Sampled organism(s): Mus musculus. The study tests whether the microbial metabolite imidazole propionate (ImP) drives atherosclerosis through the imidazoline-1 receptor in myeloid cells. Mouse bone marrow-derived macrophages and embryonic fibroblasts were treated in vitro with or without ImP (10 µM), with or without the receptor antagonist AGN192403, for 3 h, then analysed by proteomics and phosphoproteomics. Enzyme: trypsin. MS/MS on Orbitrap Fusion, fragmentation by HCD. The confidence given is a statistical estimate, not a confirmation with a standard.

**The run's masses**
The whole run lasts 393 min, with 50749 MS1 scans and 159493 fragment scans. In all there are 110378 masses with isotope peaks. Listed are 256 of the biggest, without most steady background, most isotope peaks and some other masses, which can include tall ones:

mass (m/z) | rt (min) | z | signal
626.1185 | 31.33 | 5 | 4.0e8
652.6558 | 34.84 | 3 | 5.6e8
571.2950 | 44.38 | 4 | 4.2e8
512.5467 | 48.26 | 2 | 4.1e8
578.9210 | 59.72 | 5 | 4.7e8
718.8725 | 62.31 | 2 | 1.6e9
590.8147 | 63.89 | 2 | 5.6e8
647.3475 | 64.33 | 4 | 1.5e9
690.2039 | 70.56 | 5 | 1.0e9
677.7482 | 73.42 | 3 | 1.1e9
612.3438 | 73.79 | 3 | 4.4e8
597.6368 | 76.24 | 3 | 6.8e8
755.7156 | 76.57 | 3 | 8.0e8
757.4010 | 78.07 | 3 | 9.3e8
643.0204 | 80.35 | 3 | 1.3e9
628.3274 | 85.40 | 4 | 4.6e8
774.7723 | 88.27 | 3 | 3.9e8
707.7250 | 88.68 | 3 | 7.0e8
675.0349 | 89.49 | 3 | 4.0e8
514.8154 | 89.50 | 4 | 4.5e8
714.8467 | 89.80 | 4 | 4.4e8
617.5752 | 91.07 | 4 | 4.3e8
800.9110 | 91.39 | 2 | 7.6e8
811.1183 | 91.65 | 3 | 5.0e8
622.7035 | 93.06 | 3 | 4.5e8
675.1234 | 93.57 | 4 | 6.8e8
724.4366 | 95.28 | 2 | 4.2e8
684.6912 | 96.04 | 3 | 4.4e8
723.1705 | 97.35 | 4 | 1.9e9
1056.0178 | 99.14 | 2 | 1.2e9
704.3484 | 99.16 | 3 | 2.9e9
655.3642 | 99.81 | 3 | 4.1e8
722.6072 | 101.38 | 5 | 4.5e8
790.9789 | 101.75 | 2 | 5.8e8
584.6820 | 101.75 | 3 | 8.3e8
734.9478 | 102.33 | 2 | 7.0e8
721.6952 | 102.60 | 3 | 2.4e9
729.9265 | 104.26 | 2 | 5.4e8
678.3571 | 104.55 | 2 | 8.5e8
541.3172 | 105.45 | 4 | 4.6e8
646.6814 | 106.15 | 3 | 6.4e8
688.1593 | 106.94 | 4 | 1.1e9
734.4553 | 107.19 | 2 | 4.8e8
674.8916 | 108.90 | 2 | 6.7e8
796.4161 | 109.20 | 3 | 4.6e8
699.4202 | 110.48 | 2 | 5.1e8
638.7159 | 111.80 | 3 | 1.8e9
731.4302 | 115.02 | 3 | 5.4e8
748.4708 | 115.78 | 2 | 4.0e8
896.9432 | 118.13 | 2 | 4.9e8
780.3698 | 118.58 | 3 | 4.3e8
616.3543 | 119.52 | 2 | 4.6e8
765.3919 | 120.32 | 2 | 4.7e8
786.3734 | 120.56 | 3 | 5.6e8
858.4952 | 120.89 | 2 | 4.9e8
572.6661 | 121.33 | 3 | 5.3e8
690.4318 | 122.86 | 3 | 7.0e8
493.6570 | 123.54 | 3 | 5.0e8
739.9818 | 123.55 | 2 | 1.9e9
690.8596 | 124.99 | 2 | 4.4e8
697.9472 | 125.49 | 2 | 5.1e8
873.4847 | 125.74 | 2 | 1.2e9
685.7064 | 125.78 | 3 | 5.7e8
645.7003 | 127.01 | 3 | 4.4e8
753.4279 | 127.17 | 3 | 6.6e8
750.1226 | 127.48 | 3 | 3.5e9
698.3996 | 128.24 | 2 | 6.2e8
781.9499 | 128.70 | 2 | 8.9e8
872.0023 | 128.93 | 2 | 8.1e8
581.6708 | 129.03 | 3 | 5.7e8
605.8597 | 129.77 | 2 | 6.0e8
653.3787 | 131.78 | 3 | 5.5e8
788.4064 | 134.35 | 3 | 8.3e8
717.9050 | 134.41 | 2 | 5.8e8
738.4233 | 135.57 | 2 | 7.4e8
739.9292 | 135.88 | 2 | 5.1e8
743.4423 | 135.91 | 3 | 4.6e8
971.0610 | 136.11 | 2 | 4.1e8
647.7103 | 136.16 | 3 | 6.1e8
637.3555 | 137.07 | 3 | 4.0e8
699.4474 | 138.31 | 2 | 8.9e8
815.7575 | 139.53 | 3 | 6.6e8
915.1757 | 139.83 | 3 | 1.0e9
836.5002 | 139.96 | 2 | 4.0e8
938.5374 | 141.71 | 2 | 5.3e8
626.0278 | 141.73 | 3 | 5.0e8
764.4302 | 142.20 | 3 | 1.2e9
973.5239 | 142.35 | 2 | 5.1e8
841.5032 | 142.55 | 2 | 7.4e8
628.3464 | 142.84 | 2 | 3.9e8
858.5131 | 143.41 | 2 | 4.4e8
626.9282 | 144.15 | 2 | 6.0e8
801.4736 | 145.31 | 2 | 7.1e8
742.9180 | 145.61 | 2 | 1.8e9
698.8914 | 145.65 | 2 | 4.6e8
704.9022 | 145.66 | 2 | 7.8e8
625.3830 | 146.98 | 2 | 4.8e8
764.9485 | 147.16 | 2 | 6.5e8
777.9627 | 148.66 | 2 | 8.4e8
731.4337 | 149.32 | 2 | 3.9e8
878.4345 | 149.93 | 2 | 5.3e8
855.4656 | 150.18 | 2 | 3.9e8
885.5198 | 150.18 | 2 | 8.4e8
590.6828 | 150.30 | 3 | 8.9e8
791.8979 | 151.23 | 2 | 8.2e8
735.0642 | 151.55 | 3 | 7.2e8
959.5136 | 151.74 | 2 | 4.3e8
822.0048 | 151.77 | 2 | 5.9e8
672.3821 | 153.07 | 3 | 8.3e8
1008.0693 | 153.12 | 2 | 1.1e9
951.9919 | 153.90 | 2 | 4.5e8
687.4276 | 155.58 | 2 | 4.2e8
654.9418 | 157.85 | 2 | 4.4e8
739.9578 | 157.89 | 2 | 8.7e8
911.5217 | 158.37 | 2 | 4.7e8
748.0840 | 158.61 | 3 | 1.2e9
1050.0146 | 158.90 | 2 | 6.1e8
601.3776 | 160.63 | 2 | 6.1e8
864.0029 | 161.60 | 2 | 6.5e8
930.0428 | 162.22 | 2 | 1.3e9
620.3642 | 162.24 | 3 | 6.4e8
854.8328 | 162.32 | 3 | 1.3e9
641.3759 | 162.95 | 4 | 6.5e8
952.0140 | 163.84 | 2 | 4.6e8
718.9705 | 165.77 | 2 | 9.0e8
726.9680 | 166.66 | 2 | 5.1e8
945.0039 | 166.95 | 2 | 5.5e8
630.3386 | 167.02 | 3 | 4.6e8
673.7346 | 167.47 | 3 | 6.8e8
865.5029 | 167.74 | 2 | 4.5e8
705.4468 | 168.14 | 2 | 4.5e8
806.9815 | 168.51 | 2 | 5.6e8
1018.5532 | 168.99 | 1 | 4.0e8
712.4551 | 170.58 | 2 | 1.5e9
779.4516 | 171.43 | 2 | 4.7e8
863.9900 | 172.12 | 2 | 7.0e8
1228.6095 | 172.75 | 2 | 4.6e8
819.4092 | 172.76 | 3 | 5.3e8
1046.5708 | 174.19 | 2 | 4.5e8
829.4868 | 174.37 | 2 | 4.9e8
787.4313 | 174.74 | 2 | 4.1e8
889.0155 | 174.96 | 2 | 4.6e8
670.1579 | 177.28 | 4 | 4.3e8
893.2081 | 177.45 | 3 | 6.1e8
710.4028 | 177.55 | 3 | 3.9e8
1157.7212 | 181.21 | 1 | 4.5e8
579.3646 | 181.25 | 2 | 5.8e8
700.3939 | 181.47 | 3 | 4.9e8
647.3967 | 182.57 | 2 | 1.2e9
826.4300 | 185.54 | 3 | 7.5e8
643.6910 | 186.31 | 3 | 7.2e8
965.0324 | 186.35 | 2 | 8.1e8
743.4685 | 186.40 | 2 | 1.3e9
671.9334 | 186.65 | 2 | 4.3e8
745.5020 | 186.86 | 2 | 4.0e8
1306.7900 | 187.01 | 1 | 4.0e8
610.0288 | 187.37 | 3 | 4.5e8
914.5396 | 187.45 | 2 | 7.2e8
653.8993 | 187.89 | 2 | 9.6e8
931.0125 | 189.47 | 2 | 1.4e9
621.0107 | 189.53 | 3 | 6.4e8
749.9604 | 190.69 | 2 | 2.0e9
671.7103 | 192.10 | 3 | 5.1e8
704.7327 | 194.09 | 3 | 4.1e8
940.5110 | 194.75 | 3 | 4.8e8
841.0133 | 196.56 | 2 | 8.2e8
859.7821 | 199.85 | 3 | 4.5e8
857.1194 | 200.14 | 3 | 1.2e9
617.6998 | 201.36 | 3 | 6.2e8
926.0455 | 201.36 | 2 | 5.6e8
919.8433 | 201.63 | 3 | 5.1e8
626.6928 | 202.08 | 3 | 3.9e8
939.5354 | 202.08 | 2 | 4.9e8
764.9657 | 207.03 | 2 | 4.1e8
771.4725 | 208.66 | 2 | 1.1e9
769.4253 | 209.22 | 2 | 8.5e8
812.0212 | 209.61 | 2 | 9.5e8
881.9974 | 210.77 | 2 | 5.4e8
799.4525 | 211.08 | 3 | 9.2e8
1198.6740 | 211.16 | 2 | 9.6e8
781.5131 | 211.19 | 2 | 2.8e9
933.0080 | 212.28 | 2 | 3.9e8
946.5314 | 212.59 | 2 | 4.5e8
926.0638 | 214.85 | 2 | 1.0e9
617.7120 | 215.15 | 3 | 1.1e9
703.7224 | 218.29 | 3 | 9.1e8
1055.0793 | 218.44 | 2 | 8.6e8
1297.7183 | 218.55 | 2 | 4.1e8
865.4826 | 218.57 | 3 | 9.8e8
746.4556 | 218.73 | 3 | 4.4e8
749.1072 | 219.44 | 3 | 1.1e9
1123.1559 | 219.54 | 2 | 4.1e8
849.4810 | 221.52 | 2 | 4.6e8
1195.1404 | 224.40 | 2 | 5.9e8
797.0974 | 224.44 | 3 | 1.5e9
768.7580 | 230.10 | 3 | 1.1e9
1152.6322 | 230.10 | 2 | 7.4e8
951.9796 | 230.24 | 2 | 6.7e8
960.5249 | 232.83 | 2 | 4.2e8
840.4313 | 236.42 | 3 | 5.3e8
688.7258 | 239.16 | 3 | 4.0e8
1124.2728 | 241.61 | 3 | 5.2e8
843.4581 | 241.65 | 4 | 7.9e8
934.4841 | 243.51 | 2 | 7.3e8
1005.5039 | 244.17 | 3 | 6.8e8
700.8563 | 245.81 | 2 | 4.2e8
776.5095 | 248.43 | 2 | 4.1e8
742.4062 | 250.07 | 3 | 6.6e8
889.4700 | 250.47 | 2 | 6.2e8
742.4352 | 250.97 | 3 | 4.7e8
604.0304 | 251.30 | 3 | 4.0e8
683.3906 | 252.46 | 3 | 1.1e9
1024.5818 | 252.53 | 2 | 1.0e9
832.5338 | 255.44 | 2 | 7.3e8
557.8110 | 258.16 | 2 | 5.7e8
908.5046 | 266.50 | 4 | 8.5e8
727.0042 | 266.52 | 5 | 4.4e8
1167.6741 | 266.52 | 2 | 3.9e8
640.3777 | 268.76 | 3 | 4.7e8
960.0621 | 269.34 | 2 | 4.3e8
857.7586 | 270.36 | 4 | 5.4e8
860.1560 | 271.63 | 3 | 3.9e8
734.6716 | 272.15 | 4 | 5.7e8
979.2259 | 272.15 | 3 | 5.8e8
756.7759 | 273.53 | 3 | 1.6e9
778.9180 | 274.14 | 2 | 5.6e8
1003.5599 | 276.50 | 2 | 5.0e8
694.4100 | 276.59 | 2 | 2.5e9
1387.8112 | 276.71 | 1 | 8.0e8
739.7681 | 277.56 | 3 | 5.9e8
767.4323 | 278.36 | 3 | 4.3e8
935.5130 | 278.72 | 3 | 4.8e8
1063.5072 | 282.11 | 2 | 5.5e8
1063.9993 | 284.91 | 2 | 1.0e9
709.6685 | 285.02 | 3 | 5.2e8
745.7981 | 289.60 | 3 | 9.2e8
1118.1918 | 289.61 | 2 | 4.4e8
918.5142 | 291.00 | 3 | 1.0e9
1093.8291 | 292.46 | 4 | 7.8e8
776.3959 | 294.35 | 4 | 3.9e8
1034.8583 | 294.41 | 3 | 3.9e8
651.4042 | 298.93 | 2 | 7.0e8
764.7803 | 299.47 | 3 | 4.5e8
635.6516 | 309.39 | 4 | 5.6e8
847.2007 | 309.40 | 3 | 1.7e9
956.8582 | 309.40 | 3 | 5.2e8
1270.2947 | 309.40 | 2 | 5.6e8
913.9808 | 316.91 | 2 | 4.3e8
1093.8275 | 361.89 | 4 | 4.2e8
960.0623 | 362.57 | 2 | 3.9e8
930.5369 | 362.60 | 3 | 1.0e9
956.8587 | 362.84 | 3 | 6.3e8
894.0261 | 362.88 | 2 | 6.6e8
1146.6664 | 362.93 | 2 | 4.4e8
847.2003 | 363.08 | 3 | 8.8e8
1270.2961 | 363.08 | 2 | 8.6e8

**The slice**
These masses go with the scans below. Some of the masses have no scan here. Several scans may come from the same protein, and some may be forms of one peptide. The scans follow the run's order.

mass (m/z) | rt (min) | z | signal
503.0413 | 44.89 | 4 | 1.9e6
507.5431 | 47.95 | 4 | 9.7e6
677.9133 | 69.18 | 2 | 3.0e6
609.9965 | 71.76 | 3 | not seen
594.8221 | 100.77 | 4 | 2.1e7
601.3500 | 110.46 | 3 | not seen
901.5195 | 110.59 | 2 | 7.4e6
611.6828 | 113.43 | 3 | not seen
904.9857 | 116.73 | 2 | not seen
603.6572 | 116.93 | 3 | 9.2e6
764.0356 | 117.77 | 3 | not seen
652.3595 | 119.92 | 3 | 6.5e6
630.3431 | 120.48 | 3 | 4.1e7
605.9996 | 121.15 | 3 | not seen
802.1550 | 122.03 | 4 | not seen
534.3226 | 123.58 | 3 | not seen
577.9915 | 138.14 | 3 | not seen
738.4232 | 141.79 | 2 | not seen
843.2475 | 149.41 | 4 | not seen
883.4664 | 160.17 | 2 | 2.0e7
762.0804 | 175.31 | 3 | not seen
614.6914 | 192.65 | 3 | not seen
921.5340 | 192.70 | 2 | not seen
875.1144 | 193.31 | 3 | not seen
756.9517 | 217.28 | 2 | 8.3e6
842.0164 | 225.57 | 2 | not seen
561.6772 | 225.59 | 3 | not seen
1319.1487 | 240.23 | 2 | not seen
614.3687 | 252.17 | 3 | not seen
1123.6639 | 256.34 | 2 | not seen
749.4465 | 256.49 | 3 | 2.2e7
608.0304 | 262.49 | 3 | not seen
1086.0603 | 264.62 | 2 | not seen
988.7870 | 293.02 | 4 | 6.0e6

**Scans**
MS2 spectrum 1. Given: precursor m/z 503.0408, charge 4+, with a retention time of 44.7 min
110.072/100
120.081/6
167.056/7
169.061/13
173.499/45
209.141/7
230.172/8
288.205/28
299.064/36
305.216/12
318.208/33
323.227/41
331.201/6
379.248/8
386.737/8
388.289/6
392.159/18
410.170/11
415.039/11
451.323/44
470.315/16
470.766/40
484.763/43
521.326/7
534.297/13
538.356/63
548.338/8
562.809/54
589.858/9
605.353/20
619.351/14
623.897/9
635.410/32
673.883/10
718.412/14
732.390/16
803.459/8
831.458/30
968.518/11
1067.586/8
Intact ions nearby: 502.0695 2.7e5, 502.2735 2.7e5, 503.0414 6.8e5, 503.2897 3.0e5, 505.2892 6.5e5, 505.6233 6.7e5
Sequence: [TMTpro]-AN[Ammonia-loss]GTTVHVGIHPSK[TMTpro] (70%)
Identified fragments:
110.07,imm(H)
305.22,whole tag
318.21,y3^2
386.74,y4^2
451.32,y1
484.76,b7^2
521.33,y7^2
534.30,b8^2
538.36,y2
562.81,b9^2
589.86,y8^2
619.35,b10^2
635.41,y3
732.39,b5
803.46,a6
831.46,b6
968.52,b7
1067.59,b8

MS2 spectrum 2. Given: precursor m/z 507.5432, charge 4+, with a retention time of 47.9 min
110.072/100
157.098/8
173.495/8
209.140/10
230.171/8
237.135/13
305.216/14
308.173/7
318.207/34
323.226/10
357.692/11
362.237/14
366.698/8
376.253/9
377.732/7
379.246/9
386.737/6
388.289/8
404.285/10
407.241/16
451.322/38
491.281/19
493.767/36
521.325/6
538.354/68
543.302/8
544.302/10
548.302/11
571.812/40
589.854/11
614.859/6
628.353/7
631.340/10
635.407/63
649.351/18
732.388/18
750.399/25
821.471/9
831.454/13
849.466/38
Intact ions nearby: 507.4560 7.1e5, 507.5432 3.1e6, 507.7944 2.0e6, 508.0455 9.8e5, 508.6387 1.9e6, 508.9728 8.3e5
Sequence: [TMTpro]-AN[Deamidated]GTTVHVGIHPSK[TMTpro] (99%)
Identified fragments:
110.07,imm(H)
157.10,internal VG
209.14,internal VH-CO
237.14,internal VH
305.22,whole tag
308.17,internal GIH
318.21,y3^2
376.25,b1
377.73,y4-H2O^2
386.74,y4^2
407.24,internal HVGI
451.32,y1
491.28,b2
493.77,b7^2
521.33,y7^2
538.35,y2
543.30,b8^2
548.30,b3
571.81,b9^2
589.85,y8^2
628.35,b10^2
631.34,b4-H2O
635.41,y3
649.35,b4
732.39,b5-H2O
750.40,b5
821.47,a6
831.45,b6-H2O
849.47,b6

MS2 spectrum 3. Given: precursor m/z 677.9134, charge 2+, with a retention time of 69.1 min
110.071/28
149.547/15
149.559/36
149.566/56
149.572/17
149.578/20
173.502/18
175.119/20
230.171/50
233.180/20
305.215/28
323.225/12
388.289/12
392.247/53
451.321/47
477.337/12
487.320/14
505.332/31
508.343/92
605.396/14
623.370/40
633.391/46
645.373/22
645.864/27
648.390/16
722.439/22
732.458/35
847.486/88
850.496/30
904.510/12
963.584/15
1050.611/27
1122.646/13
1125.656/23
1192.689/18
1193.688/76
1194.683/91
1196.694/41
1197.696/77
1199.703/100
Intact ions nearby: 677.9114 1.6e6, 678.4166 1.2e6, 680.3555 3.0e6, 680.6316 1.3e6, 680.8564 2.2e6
Sequence: [TMTpro]-SIQVDGK[TMTpro] (95%)
Identified fragments:
305.22,whole tag
392.25,b1
451.32,y1
477.34,a2
487.32,b2-H2O
505.33,b2
508.34,y2
605.40,a3
623.37,y3
633.39,b3
722.44,y4
732.46,b4
847.49,b5
850.50,y5
904.51,b6
963.58,y6

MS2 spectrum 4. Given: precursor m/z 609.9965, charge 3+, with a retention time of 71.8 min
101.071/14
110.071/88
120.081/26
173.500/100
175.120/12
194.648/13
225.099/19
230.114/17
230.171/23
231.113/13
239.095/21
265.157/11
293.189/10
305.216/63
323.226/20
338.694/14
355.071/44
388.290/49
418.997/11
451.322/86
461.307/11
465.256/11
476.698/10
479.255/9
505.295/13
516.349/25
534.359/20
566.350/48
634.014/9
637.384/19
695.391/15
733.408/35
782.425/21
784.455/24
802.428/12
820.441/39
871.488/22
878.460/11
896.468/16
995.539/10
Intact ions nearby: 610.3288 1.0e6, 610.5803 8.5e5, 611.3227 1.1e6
Sequence: [TMTpro]-AEIDSHSFGEK[TMTpro] (99%)
Identified fragments:
110.07,imm(H)
120.08,imm(F)
305.22,whole tag
451.32,y1
479.26,b6^2
505.30,b2
637.38,y3
733.41,b4
784.46,y4
802.43,b5-H2O
820.44,b5
871.49,y5

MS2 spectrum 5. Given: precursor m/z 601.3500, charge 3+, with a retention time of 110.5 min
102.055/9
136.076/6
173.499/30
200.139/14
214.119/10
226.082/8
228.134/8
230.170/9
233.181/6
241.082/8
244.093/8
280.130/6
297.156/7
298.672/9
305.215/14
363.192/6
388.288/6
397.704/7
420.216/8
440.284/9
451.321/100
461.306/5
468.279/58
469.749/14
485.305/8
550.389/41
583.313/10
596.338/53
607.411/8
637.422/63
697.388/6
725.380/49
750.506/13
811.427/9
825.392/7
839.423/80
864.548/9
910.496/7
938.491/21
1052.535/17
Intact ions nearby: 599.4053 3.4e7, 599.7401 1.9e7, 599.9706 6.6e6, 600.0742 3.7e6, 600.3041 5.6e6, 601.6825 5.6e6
Sequence: [TMTpro]-YQENVNLSVK[TMTpro] (99%)
Identified fragments:
102.06,imm(E)
136.08,imm(Y)
200.14,internal NL-CO
214.12,internal NV
226.08,internal EN-H2O
228.13,internal NL
244.09,internal EN
305.22,whole tag
440.28,a1
451.32,y1
468.28,b1
550.39,y2
596.34,b2
637.42,y3
697.39,a3
725.38,b3
750.51,y4
811.43,a4
839.42,b4
864.55,y5
910.50,a5
938.49,b5
1052.54,b6

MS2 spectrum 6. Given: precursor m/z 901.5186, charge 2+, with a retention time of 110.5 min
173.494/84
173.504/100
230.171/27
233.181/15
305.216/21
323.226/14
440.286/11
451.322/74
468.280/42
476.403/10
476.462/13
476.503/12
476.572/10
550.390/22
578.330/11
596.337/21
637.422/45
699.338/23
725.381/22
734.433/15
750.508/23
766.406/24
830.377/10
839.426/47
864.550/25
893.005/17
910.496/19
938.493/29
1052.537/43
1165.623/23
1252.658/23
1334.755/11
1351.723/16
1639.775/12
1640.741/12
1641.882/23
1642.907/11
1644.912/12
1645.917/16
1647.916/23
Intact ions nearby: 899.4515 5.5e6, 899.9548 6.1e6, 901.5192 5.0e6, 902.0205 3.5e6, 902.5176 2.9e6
Same neutral mass as scan 5, at another charge and at about the same time. Recurring here: that scan's b4, b5, b6, y1, y2, y3, y4 and y5.
Sequence: [TMTpro]-YQENVNLSVK[TMTpro] (99%)
Identified fragments:
305.22,whole tag
440.29,a1
451.32,y1
468.28,b1
550.39,y2
578.33,b2-H2O
596.34,b2
637.42,y3
725.38,b3
750.51,y4
839.43,b4
864.55,y5
893.01,precursor-NH3^2
910.50,a5
938.49,b5
1052.54,b6
1165.62,b7
1252.66,b8
1334.76,y9
1351.72,b9

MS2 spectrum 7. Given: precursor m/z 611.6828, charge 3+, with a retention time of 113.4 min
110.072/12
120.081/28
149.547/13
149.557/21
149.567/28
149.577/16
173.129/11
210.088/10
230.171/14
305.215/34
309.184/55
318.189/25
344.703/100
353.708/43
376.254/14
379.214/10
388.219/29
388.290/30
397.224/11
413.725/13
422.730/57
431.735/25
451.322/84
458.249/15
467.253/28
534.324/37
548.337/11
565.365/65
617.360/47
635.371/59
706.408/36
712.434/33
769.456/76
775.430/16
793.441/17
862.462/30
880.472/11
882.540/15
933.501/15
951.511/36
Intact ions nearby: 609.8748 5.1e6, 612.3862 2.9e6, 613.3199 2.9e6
Sequence: [TMTpro]-ASATASSALGFNK[TMTpro] (99%)
Identified fragments:
120.08,imm(F)
305.22,whole tag
376.25,b1
451.32,y1
534.32,b3
548.34,y2-NH3
565.37,y2
617.36,b4-H2O
635.37,b4
706.41,b5
712.43,y3
769.46,y4
775.43,b6-H2O
793.44,b6
862.46,b7-H2O
880.47,b7
882.54,y5
933.50,b8-H2O
951.51,b8

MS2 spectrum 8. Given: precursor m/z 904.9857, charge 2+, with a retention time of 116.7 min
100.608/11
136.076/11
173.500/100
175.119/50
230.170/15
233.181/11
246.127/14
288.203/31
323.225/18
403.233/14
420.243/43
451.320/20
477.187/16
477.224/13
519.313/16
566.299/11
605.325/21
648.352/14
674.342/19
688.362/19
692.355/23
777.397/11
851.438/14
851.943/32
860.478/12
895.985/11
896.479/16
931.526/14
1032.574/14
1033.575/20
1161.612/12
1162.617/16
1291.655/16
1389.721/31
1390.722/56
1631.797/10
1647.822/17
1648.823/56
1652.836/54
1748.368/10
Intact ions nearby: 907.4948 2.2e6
Sequence: [TMTpro]-DVEETGITVASVER (99%)
Identified fragments:
175.12,y1
403.23,y3
420.24,b1
519.31,b2
648.35,b3
777.40,b4
895.99,precursor-H2O^2
896.48,precursor-NH3^2
931.53,y9
1032.57,y10
1161.61,y11
1162.62,y11 isotope
1389.72,y13

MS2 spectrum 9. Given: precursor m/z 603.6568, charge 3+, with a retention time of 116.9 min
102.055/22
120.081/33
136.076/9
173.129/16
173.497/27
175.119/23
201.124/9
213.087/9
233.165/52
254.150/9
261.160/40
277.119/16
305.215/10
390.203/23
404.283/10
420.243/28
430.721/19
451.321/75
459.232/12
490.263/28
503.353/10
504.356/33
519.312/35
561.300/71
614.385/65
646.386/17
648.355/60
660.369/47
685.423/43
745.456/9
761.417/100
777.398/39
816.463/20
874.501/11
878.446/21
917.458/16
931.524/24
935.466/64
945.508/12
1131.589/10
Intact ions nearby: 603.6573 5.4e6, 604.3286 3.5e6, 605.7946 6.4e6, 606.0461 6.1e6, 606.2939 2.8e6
The same neutral mass as scan 8, at another charge and at about the same time. Recurring here: that scan's b1, b2, b3, b4, y1 and y9.
Sequence: [TMTpro]-DVEETGITVASVER (99%)
Identified fragments:
102.06,imm(E)
173.13,internal TV-CO
175.12,y1
201.12,internal TV
305.22,whole tag
420.24,b1
490.26,y4
519.31,b2
561.30,y5
648.36,b3
660.37,y6
761.42,y7
777.40,b4
874.50,y8
878.45,b5
917.46,b6-H2O
931.52,y9
935.47,b6
1131.59,b8-H2O

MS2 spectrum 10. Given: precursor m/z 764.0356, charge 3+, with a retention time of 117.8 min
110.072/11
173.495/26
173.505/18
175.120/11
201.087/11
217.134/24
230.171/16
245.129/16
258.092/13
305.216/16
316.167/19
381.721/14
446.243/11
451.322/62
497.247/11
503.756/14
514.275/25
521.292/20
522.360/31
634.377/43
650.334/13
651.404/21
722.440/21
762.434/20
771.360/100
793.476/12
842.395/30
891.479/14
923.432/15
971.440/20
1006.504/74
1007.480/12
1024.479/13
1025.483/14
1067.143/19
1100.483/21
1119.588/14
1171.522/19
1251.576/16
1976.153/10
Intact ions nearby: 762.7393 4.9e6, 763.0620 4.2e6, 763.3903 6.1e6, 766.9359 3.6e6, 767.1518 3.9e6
Sequence: [TMTpro]-ESIQEDLAEEAPC[Carbamidomethyl]PQGGR (99%)
Identified fragments:
175.12,y1
201.09,internal AE
258.09,internal PC[Carbamidomethyl]
305.22,whole tag
497.25,y5-NH3
514.28,y5
521.29,b2
634.38,b3
762.43,b4
771.36,y7
842.40,y8
891.48,b5
971.44,y9
1006.50,b6
1100.48,y10
1119.59,b7
1171.52,y11
Further peaks fit a co-eluting peptide: [TMTpro]-ETDGSETPEPFAAEAK[TMTpro] [z=3] - y1 451.32, y2 522.36, b3 650.33, y3 651.40, y4 722.44, y5 793.48, b6 923.43, b7 1024.48

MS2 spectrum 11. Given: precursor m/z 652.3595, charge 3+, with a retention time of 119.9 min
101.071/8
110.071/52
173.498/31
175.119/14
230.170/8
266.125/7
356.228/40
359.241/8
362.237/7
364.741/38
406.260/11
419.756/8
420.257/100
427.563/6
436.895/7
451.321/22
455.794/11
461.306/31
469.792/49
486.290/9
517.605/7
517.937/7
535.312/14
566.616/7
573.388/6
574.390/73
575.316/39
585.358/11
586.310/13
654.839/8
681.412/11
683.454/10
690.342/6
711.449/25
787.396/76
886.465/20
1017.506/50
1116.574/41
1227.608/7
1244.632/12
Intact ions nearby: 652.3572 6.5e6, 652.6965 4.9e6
Sequence: [TMTpro]-GVLHQVMVPDSEALR (99%)
Identified fragments:
101.07,imm(Q)
110.07,imm(H)
175.12,y1
266.13,internal HQ
356.23,b4^2
359.24,y3
362.24,b1
420.26,b5^2
461.31,b2
469.79,b6^2
535.31,b7^2
574.39,b3
575.32,y5
683.45,a4
690.34,y6
711.45,b4
787.40,y7
886.47,y8
1017.51,y9
1116.57,y10
1227.61,y11-NH3
1244.63,y11

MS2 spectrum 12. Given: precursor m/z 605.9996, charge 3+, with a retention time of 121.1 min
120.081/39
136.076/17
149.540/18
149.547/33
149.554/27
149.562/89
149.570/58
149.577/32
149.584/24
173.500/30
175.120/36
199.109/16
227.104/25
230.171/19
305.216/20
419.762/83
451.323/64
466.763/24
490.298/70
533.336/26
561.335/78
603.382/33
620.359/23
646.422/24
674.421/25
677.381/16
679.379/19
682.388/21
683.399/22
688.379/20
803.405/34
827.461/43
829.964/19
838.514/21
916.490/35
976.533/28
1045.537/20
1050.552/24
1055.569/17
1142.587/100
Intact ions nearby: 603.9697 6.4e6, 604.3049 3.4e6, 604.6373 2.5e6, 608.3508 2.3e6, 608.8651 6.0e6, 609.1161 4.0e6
Sequence: [TMTpro]-GQAIPELDSNLQAR (99%)
Identified fragments:
175.12,y1
305.22,whole tag
490.30,b2
533.34,a3
561.34,b3
646.42,a4
674.42,b4
688.38,y6
803.41,y7
916.49,y8
1045.54,y9
1142.59,y10

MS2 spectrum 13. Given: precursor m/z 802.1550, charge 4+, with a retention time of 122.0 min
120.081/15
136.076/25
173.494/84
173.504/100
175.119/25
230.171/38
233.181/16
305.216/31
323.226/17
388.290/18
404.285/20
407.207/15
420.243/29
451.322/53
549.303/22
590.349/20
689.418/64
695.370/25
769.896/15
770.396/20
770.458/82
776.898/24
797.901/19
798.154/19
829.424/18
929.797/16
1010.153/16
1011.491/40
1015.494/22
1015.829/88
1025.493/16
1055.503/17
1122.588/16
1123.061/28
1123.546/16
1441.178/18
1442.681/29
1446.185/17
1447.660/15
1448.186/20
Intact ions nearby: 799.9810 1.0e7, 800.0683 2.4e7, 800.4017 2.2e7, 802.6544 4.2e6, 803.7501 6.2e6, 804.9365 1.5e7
Sequence: [TMTpro]-DFQYNEEEMK[TMTpro]ADK[TMTpro]EEMTR (90%)
Identified fragments:
120.08,imm(F)
136.08,imm(Y)
175.12,y1
305.22,whole tag
407.21,y3
420.24,b1
549.30,y6^2
695.37,b3
797.90,precursor-NH3^4
798.15,precursor-NH3^4 isotope

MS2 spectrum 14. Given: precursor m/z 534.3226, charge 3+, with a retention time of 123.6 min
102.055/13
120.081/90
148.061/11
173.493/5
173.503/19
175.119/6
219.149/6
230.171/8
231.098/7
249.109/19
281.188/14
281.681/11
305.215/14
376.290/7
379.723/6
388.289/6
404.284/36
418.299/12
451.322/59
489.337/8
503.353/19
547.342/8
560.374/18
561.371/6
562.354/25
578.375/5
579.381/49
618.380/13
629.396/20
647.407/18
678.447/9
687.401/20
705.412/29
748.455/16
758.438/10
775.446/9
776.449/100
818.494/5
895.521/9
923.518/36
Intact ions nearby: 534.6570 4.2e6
Sequence: [TMTpro]-VVGSEFVQK[TMTpro] (99%)
Identified fragments:
102.06,imm(E)
120.08,imm(F)
281.68,y2-NH3^2
305.22,whole tag
376.29,a1
404.28,b1
451.32,y1
503.35,b2
560.37,b3
561.37,y2-H2O
562.35,y2-NH3
579.38,y2
629.40,b4-H2O
647.41,b4
678.45,y3
748.46,a5
758.44,b5-H2O
776.45,b5
895.52,a6
923.52,b6

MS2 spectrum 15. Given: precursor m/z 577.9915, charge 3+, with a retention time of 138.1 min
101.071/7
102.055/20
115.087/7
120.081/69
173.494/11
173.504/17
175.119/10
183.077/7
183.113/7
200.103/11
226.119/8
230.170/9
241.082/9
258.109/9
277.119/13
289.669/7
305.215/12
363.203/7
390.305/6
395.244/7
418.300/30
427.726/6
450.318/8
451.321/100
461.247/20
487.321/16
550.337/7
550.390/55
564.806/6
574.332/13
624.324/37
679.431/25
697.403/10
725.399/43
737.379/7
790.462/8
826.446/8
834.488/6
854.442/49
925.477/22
Sequence: [TMTpro]-LC[Carbamidomethyl]FEAQEVK[TMTpro] (99%)
Identified fragments:
101.07,imm(Q)
102.06,imm(E)
120.08,imm(F)
200.10,internal AQ
258.11,internal QE
277.12,internal FE
305.22,whole tag
390.31,a1
395.24,y4-H2O^2
418.30,b1
451.32,y1
550.34,a2
550.39,y2
679.43,y3
697.40,a3
725.40,b3
790.46,y4-NH3
826.45,a4
854.44,b4
925.48,b5

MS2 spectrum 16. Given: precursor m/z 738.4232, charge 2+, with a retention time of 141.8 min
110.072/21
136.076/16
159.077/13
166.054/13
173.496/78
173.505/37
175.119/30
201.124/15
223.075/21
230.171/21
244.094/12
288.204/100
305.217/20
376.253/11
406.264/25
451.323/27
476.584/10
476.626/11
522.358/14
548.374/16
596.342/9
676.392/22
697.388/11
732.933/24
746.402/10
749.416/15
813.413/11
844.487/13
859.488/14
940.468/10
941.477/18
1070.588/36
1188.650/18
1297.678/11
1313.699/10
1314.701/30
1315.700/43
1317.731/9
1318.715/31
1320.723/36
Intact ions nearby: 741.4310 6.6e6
Sequence: [TMTpro]-TPENLITDIR (99%)
Identified fragments:
175.12,y1
288.20,y2
305.22,whole tag
406.26,b1
746.40,b4
844.49,y7
859.49,b5
1070.59,y9
1188.65,b8

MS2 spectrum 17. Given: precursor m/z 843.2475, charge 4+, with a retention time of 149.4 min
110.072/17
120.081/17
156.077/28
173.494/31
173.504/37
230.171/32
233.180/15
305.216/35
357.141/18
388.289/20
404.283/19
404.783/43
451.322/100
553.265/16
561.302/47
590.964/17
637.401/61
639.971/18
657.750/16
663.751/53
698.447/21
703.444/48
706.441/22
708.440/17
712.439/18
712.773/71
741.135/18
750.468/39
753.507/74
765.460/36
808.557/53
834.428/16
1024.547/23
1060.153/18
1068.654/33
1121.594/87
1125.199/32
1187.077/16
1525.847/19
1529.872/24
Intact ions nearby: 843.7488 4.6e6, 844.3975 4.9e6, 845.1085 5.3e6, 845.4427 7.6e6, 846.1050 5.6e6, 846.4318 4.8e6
Sequence: [TMTpro]-AK[TMTpro]PPAK[TMTpro]PPTSTFLPGSDGAWK[TMTpro] (99%)
Identified fragments:
120.08,imm(F)
305.22,whole tag
357.14,internal PGSD
404.78,b2^2
451.32,y1
561.30,y8^2
637.40,y2
663.75,b11^3
708.44,y3
712.77,b12^3
750.47,b13^3
753.51,b6^2
765.46,y4
808.56,b2
1024.55,y7
1060.15,b12-NH3^2
1068.65,b12^2
1121.59,y8
1125.20,b13^2

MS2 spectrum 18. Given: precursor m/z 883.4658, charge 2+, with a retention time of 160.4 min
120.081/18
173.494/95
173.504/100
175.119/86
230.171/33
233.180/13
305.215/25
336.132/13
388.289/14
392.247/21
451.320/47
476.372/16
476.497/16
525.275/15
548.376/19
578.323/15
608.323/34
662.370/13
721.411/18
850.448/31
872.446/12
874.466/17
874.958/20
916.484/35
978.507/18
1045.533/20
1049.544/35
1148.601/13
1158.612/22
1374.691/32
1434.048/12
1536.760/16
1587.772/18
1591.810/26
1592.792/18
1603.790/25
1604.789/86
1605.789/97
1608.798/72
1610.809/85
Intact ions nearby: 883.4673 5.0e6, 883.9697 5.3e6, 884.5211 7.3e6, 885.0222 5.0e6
Sequence: [TMTpro]-SSEIEQAVQSLDR (99%)
Identified fragments:
175.12,y1
305.22,whole tag
392.25,b1
608.32,b3
721.41,b4
850.45,b5
874.47,precursor-H2O^2
874.96,precursor-NH3^2
916.48,y8
978.51,b6
1045.53,y9
1049.54,b7
1148.60,b8
1158.61,y10
1374.69,y12
1591.81,b12

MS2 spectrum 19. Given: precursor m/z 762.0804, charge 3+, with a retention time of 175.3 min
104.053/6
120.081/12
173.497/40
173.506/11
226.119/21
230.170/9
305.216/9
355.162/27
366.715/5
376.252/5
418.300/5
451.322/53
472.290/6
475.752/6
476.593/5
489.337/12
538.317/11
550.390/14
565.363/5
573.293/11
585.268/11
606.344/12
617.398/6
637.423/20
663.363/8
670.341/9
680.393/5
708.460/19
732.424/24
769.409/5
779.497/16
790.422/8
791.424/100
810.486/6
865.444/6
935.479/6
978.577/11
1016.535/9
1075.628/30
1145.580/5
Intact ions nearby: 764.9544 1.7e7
Sequence: [TMTpro]-ALQDMSSTAPPAPLQPSIR (90%)
Identified fragments:
104.05,imm(M)
305.22,whole tag
376.25,b1
472.29,y4
489.34,b2
538.32,y10^2
617.40,b3
732.42,b4
810.49,y7
978.58,y9
1075.63,y10

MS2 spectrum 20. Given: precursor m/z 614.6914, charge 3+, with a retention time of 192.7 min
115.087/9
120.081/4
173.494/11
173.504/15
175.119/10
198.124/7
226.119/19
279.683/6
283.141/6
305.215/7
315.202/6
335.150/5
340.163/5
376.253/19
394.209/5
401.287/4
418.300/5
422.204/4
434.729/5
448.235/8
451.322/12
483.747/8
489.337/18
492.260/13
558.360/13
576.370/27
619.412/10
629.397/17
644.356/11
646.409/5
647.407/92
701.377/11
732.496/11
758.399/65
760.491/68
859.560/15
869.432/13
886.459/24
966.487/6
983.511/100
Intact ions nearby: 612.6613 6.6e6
Sequence: [TMTpro]-AISALVPQGGPVLC[Carbamidomethyl]R (99%)
Identified fragments:
175.12,y1
198.12,internal PQ-CO
226.12,internal PQ
283.14,internal PQG
305.22,whole tag
335.15,y2
340.16,internal PQGG
376.25,b1
448.24,y3
483.75,y9-NH3^2
489.34,b2
492.26,y9^2
558.36,b3-H2O
576.37,b3
619.41,a4
629.40,b4-H2O
644.36,y5
647.41,b4
701.38,y6
732.50,a5
758.40,y7
760.49,b5
859.56,b6
869.43,y8-NH3
886.46,y8
966.49,y9-NH3
983.51,y9

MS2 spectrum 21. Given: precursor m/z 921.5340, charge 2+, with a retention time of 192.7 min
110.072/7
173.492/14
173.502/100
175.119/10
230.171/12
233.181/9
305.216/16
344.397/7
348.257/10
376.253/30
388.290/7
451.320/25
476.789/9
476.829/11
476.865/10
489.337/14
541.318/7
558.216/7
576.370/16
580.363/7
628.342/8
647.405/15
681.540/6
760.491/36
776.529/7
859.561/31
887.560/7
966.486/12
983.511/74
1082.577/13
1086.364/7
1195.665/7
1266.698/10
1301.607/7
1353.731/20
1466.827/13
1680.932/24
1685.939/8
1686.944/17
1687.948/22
The same neutral mass as scan 20, at another charge and at about the same time. Shared peaks include scan 20's b1, b2, b3, b4, b5, b6, y1 and y9.
Sequence: [TMTpro]-AISALVPQGGPVLC[Carbamidomethyl]R (99%)
Identified fragments:
175.12,y1
305.22,whole tag
348.26,a1
376.25,b1
489.34,b2
576.37,b3
647.41,b4
760.49,b5
859.56,b6
966.49,y9-NH3
983.51,y9
1082.58,y10
1195.67,y11
1266.70,y12
1353.73,y13
1466.83,y14

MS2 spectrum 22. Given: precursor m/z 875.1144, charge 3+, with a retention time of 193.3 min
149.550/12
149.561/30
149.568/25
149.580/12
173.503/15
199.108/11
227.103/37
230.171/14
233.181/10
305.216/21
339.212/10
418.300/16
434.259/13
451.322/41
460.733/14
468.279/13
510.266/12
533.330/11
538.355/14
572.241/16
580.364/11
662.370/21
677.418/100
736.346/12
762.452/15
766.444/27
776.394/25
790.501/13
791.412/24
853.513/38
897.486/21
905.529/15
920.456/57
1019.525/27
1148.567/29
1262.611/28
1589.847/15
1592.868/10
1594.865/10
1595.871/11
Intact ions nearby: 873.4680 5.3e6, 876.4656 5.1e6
Sequence: [TMTpro]-EVEEEVENPEMVDLPEK[TMTpro] (99%)
Identified fragments:
199.11,internal PE-CO
227.10,internal PE
305.22,whole tag
339.21,y3^2
434.26,b1
451.32,y1
533.33,b2
572.24,internal PEMVD
580.36,y2
662.37,b3
677.42,y3
790.50,y4
791.41,b4
905.53,y5
920.46,b5
1019.53,b6
1148.57,b7
1262.61,b8

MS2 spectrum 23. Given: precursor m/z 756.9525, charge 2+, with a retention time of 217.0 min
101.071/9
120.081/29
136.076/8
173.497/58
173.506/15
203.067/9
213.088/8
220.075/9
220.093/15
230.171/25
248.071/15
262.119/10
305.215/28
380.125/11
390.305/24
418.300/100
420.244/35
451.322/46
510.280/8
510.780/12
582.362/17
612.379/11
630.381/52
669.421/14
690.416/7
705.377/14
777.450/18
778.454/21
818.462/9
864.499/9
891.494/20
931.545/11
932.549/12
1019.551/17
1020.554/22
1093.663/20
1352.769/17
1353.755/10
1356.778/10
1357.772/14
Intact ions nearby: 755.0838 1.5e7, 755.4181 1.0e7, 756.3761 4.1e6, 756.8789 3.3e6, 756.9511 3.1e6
Sequence: [TMTpro]-N[Deamidated]GIDLLMK[TMTpro] (99%)
Identified fragments:
305.22,whole tag
420.24,b1
451.32,y1
582.36,y2
705.38,b4
818.46,b5
931.55,b6
932.55,b6 isotope
1093.66,y7

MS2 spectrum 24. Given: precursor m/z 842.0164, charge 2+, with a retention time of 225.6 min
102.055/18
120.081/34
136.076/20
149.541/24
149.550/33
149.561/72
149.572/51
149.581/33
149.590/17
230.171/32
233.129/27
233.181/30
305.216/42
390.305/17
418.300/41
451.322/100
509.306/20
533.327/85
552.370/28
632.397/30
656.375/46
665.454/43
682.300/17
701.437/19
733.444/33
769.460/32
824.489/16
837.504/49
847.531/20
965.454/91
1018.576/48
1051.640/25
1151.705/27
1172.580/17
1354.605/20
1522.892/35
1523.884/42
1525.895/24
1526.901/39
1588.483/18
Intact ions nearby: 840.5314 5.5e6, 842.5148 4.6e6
Sequence: [TMTpro]-LDVTLGDLTK[TMTpro] (99%)
Identified fragments:
305.22,whole tag
390.31,a1
418.30,b1
451.32,y1
533.33,b2
552.37,y2
632.40,b3
665.45,y3
733.44,b4
837.50,y5
1018.58,b7
1051.64,y7
Further peaks fit a co-eluting peptide: [TMTpro]-GFFIC[Carbamidomethyl]DQPYEPVSPYSC[Carbamidomethyl]R [z=3] - b2 509.31, b3 656.38, y5 682.30, b4 769.46, y8 965.45, b7 1172.58

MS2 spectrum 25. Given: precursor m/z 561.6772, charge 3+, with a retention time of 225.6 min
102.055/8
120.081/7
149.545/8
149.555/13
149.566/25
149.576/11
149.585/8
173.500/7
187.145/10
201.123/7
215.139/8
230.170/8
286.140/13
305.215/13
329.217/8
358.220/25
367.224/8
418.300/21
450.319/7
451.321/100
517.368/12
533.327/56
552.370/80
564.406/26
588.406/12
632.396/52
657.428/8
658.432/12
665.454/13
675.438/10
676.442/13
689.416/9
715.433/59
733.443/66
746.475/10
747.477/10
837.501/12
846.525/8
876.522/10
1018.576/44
The same neutral mass as scan 24, at another charge and at about the same time. The peaks in common include scan 24's b2, b3, b4, b7, y1, y2, y3 and y5.
Sequence: [TMTpro]-LDVTLGDLTK[TMTpro] (99%)
Identified fragments:
187.15,internal TL-CO
201.12,internal VT
215.14,internal TL
286.14,internal LGD
305.22,whole tag
418.30,b1
451.32,y1
533.33,b2
552.37,y2
632.40,b3
665.45,y3
715.43,b4-H2O
733.44,b4
837.50,y5
846.53,b5
1018.58,b7

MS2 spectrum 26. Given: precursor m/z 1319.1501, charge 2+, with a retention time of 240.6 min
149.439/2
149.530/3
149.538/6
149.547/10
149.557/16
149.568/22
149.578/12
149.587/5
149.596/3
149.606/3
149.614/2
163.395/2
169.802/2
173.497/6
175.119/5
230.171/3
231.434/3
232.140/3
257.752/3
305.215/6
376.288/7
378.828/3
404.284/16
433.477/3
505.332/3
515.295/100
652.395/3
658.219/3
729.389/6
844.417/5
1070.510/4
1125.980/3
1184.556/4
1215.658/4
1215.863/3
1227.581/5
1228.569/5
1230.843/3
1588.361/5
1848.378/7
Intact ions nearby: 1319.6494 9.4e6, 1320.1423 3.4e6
Sequence: [TMTpro]-VTFSEDDEIINPEDVDPSVGR (99%)
Identified fragments:
175.12,y1
232.14,y2
305.22,whole tag
376.29,a1
404.28,b1
505.33,b2
515.30,y5
652.40,b3
729.39,y7
844.42,y8
1070.51,y10
1184.56,y11
1227.58,b8

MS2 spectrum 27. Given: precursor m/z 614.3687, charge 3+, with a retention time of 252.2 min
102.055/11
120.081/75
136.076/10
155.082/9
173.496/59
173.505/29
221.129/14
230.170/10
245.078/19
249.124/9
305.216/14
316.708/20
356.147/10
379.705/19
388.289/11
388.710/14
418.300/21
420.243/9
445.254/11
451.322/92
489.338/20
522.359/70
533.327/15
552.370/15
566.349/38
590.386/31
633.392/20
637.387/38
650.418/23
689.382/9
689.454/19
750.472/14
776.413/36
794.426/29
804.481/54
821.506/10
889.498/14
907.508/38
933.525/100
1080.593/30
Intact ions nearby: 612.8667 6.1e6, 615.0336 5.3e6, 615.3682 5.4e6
Sequence: [TMTpro]-DISSSLIALADK[TMTpro] (99%)
Identified fragments:
305.22,whole tag
420.24,b1
451.32,y1
533.33,b2
566.35,y2
637.39,y3
689.38,b4-H2O
750.47,y4
776.41,b5-H2O
794.43,b5
804.48,y5-NH3
821.51,y5
889.50,b6-H2O
907.51,b6

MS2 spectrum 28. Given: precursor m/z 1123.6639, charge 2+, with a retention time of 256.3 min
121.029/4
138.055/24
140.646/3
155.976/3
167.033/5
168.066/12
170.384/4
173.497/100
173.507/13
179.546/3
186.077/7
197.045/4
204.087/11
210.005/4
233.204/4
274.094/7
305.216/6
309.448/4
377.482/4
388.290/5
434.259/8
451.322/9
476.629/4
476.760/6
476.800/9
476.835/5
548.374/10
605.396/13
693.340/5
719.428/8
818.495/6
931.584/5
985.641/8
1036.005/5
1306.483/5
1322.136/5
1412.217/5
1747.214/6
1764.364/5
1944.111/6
Sequence: [TMTpro]-ELATVLSDQPGLLGPK[TMTpro] (99%)
Identified fragments:
305.22,whole tag
434.26,b1
451.32,y1
548.37,y2
605.40,y3
719.43,b4
818.50,b5
931.58,b6
985.64,y7

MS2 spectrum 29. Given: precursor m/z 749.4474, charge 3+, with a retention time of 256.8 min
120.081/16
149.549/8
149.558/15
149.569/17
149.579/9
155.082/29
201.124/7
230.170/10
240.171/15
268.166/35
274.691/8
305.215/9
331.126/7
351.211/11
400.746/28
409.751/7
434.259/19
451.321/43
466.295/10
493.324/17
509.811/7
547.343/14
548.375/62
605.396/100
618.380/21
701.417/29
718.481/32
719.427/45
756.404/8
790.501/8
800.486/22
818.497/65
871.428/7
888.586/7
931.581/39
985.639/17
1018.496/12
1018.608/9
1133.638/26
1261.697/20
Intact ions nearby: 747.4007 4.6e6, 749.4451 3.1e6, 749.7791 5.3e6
Same neutral mass as scan 28, at another charge. Shared peaks include scan 28's b1, b4, b5, b6, y1, y2, y3 and y7.
Sequence: [TMTpro]-ELATVLSDQPGLLGPK[TMTpro] (99%)
Identified fragments:
155.08,internal PG
201.12,internal TV
268.17,internal PGL
274.69,y2^2
305.22,whole tag
331.13,internal SDQ
434.26,b1
451.32,y1
493.32,y7^2
547.34,b2
548.38,y2
605.40,y3
618.38,b3
701.42,b4-H2O
718.48,y4
719.43,b4
790.50,a5
800.49,b5-H2O
818.50,b5
888.59,y6
931.58,b6
985.64,y7
1018.61,b7
1133.64,b8
1261.70,b9

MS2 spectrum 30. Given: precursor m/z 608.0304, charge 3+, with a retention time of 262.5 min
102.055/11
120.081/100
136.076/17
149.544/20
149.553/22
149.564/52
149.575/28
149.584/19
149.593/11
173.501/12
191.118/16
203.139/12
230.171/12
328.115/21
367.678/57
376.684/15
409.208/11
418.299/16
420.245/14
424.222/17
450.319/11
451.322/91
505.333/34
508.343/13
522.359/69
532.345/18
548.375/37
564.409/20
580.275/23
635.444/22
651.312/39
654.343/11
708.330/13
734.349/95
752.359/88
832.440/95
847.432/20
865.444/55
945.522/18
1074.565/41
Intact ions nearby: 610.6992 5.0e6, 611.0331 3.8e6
Sequence: [TMTpro]-LSPDDLELLAK[TMTpro] (99%)
Identified fragments:
102.06,imm(E)
328.12,internal PDD
418.30,b1
451.32,y1
505.33,b2
522.36,y2
635.44,y3
832.44,b5
945.52,b6
1074.57,b7

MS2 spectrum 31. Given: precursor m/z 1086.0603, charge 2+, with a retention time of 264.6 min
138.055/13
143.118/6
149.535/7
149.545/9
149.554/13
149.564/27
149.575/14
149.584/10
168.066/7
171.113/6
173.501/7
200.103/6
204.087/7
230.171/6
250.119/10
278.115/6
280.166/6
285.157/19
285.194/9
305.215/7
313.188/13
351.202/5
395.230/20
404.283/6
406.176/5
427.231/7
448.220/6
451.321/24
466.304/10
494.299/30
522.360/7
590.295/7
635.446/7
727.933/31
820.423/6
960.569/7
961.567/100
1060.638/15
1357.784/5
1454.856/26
Sequence: not identified

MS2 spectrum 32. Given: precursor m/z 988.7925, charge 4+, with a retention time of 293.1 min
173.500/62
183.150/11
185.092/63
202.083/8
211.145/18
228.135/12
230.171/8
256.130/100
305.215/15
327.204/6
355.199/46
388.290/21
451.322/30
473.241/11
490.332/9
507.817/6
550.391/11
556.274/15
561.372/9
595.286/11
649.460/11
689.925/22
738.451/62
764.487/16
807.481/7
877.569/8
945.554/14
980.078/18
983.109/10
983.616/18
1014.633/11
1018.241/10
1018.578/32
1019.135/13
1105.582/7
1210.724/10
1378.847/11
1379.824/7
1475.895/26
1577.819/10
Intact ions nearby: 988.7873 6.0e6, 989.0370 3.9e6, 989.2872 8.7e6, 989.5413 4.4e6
Sequence: [Acetyl]-AAAVNSGSSLPLFDC[Carbamidomethyl]PTWAGK[TMTpro]PPPGLHLDVVK[TMTpro] (90%)
Identified fragments:
183.15,internal LP-CO
185.09,b2
202.08,internal NS
211.15,internal LP
228.14,a3
256.13,b3
305.22,whole tag
327.20,a4
355.20,b4
451.32,y1
473.24,internal PLFD
490.33,internal GK[TMTpro]
507.82,y6^2
550.39,y2
556.27,b6
561.37,internal AGK[TMTpro]
595.29,b7-H2O
649.46,y3
689.93,y10^2
738.45,y11^2
764.49,y4
807.48,y17^3
877.57,y5
945.55,internal PTWAGK[TMTpro]
983.11,y13^2
983.62,y13^2 isotope
1014.63,y6
1018.24,y22^3
1018.58,y22^3 isotope
1210.72,y17^2
1378.85,y10
1475.90,y11

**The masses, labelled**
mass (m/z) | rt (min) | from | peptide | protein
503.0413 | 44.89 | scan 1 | [TMTpro]-AN[Ammonia-loss]GTTVHVGIHPSK[TMTpro] (uncertain) | Rpl26, if the peptide is right
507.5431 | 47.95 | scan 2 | [TMTpro]-AN[Deamidated]GTTVHVGIHPSK[TMTpro] | Rpl26
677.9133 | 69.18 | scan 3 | [TMTpro]-SIQVDGK[TMTpro] | Rab11b (or a close relative)
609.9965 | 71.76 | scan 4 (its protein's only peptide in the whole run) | [TMTpro]-AEIDSHSFGEK[TMTpro] | Bnip3 (rests on one peptide)
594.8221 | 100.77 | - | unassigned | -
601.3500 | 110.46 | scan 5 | [TMTpro]-YQENVNLSVK[TMTpro] | Haus6
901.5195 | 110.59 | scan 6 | [TMTpro]-YQENVNLSVK[TMTpro] | Haus6
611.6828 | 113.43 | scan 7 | [TMTpro]-ASATASSALGFNK[TMTpro] | Nsd2
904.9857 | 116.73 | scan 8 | [TMTpro]-DVEETGITVASVER | Zc3h15
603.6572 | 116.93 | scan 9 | [TMTpro]-DVEETGITVASVER | Zc3h15
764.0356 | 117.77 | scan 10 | [TMTpro]-ESIQEDLAEEAPC[Carbamidomethyl]PQGGR | Inppl1
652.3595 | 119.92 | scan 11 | [TMTpro]-GVLHQVMVPDSEALR | Dnajc11
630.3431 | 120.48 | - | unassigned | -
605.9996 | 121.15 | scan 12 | [TMTpro]-GQAIPELDSNLQAR | Haus6
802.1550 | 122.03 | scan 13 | [TMTpro]-DFQYNEEEMK[TMTpro]ADK[TMTpro]EEMTR | Atp6v1c1
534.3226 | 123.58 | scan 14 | [TMTpro]-VVGSEFVQK[TMTpro] | Psmc4
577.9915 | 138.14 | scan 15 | [TMTpro]-LC[Carbamidomethyl]FEAQEVK[TMTpro] | Nsd2
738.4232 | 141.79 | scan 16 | [TMTpro]-TPENLITDIR | Haus6
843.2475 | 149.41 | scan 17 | [TMTpro]-AK[TMTpro]PPAK[TMTpro]PPTSTFLPGSDGAWK[TMTpro] | Nktr
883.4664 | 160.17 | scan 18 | [TMTpro]-SSEIEQAVQSLDR | Arpc5l
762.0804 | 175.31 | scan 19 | [TMTpro]-ALQDMSSTAPPAPLQPSIR | Inppl1
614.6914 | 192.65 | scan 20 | [TMTpro]-AISALVPQGGPVLC[Carbamidomethyl]R | Mta1
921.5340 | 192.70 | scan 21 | [TMTpro]-AISALVPQGGPVLC[Carbamidomethyl]R | Mta1
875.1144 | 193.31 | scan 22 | [TMTpro]-EVEEEVENPEMVDLPEK[TMTpro] | Mta1
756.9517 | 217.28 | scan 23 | [TMTpro]-N[Deamidated]GIDLLMK[TMTpro] | Arpc5l
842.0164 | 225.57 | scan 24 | [TMTpro]-LDVTLGDLTK[TMTpro] | Inppl1
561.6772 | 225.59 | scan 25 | [TMTpro]-LDVTLGDLTK[TMTpro] | Inppl1
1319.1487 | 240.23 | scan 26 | [TMTpro]-VTFSEDDEIINPEDVDPSVGR | Ppp1r8
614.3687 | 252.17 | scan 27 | [TMTpro]-DISSSLIALADK[TMTpro] | Mta1
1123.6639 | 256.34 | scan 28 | [TMTpro]-ELATVLSDQPGLLGPK[TMTpro] | Nckap1
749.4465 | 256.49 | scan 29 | [TMTpro]-ELATVLSDQPGLLGPK[TMTpro] | Nckap1
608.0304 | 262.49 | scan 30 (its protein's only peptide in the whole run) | [TMTpro]-LSPDDLELLAK[TMTpro] | Evi5 (rests on one peptide)
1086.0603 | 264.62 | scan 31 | unassigned | -
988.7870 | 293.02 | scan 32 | [Acetyl]-AAAVNSGSSLPLFDC[Carbamidomethyl]PTWAGK[TMTpro]PPPGLHLDVVK[TMTpro] | Ppp1r8

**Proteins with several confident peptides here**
- Scans 5, 6, 12 and 16: 3 peptides of HAUS augmin-like complex, subunit 6 (Haus6, Q6NV99). These scans cover residues 189-198, 582-591 and 802-815 of its 933 residues.
- Scans 7 and 15: 2 peptides of Histone-lysine N-methyltransferase NSD2 (Nsd2, Q8BVE8). These scans cover residues 98-106 and 603-615 of its 1365 residues.
- Scans 10, 19, 24 and 25: 3 peptides of Phosphatidylinositol 3,4,5-trisphosphate 5-phosphatase 2 (Inppl1, Q6P549). These scans cover residues 285-303, 317-326 and 1174-1191 of its 1257 residues.
- Scans 18 and 23: 2 peptides of Actin-related protein 2/3 complex subunit 5-like protein (Arpc5l, Q9D898). These scans cover residues 90-110 of its 153 residues.
- Scans 20, 21, 22 and 27: 3 peptides of Metastasis-associated protein MTA1 (Mta1, Q8K4B0). These scans cover residues 50-61, 82-98 and 268-282 of its 715 residues.
- Scans 26 and 32: 2 peptides of Nuclear inhibitor of protein phosphatase 1 (Ppp1r8, Q8R3G1). These scans cover residues 2-33 and 201-221 of its 351 residues.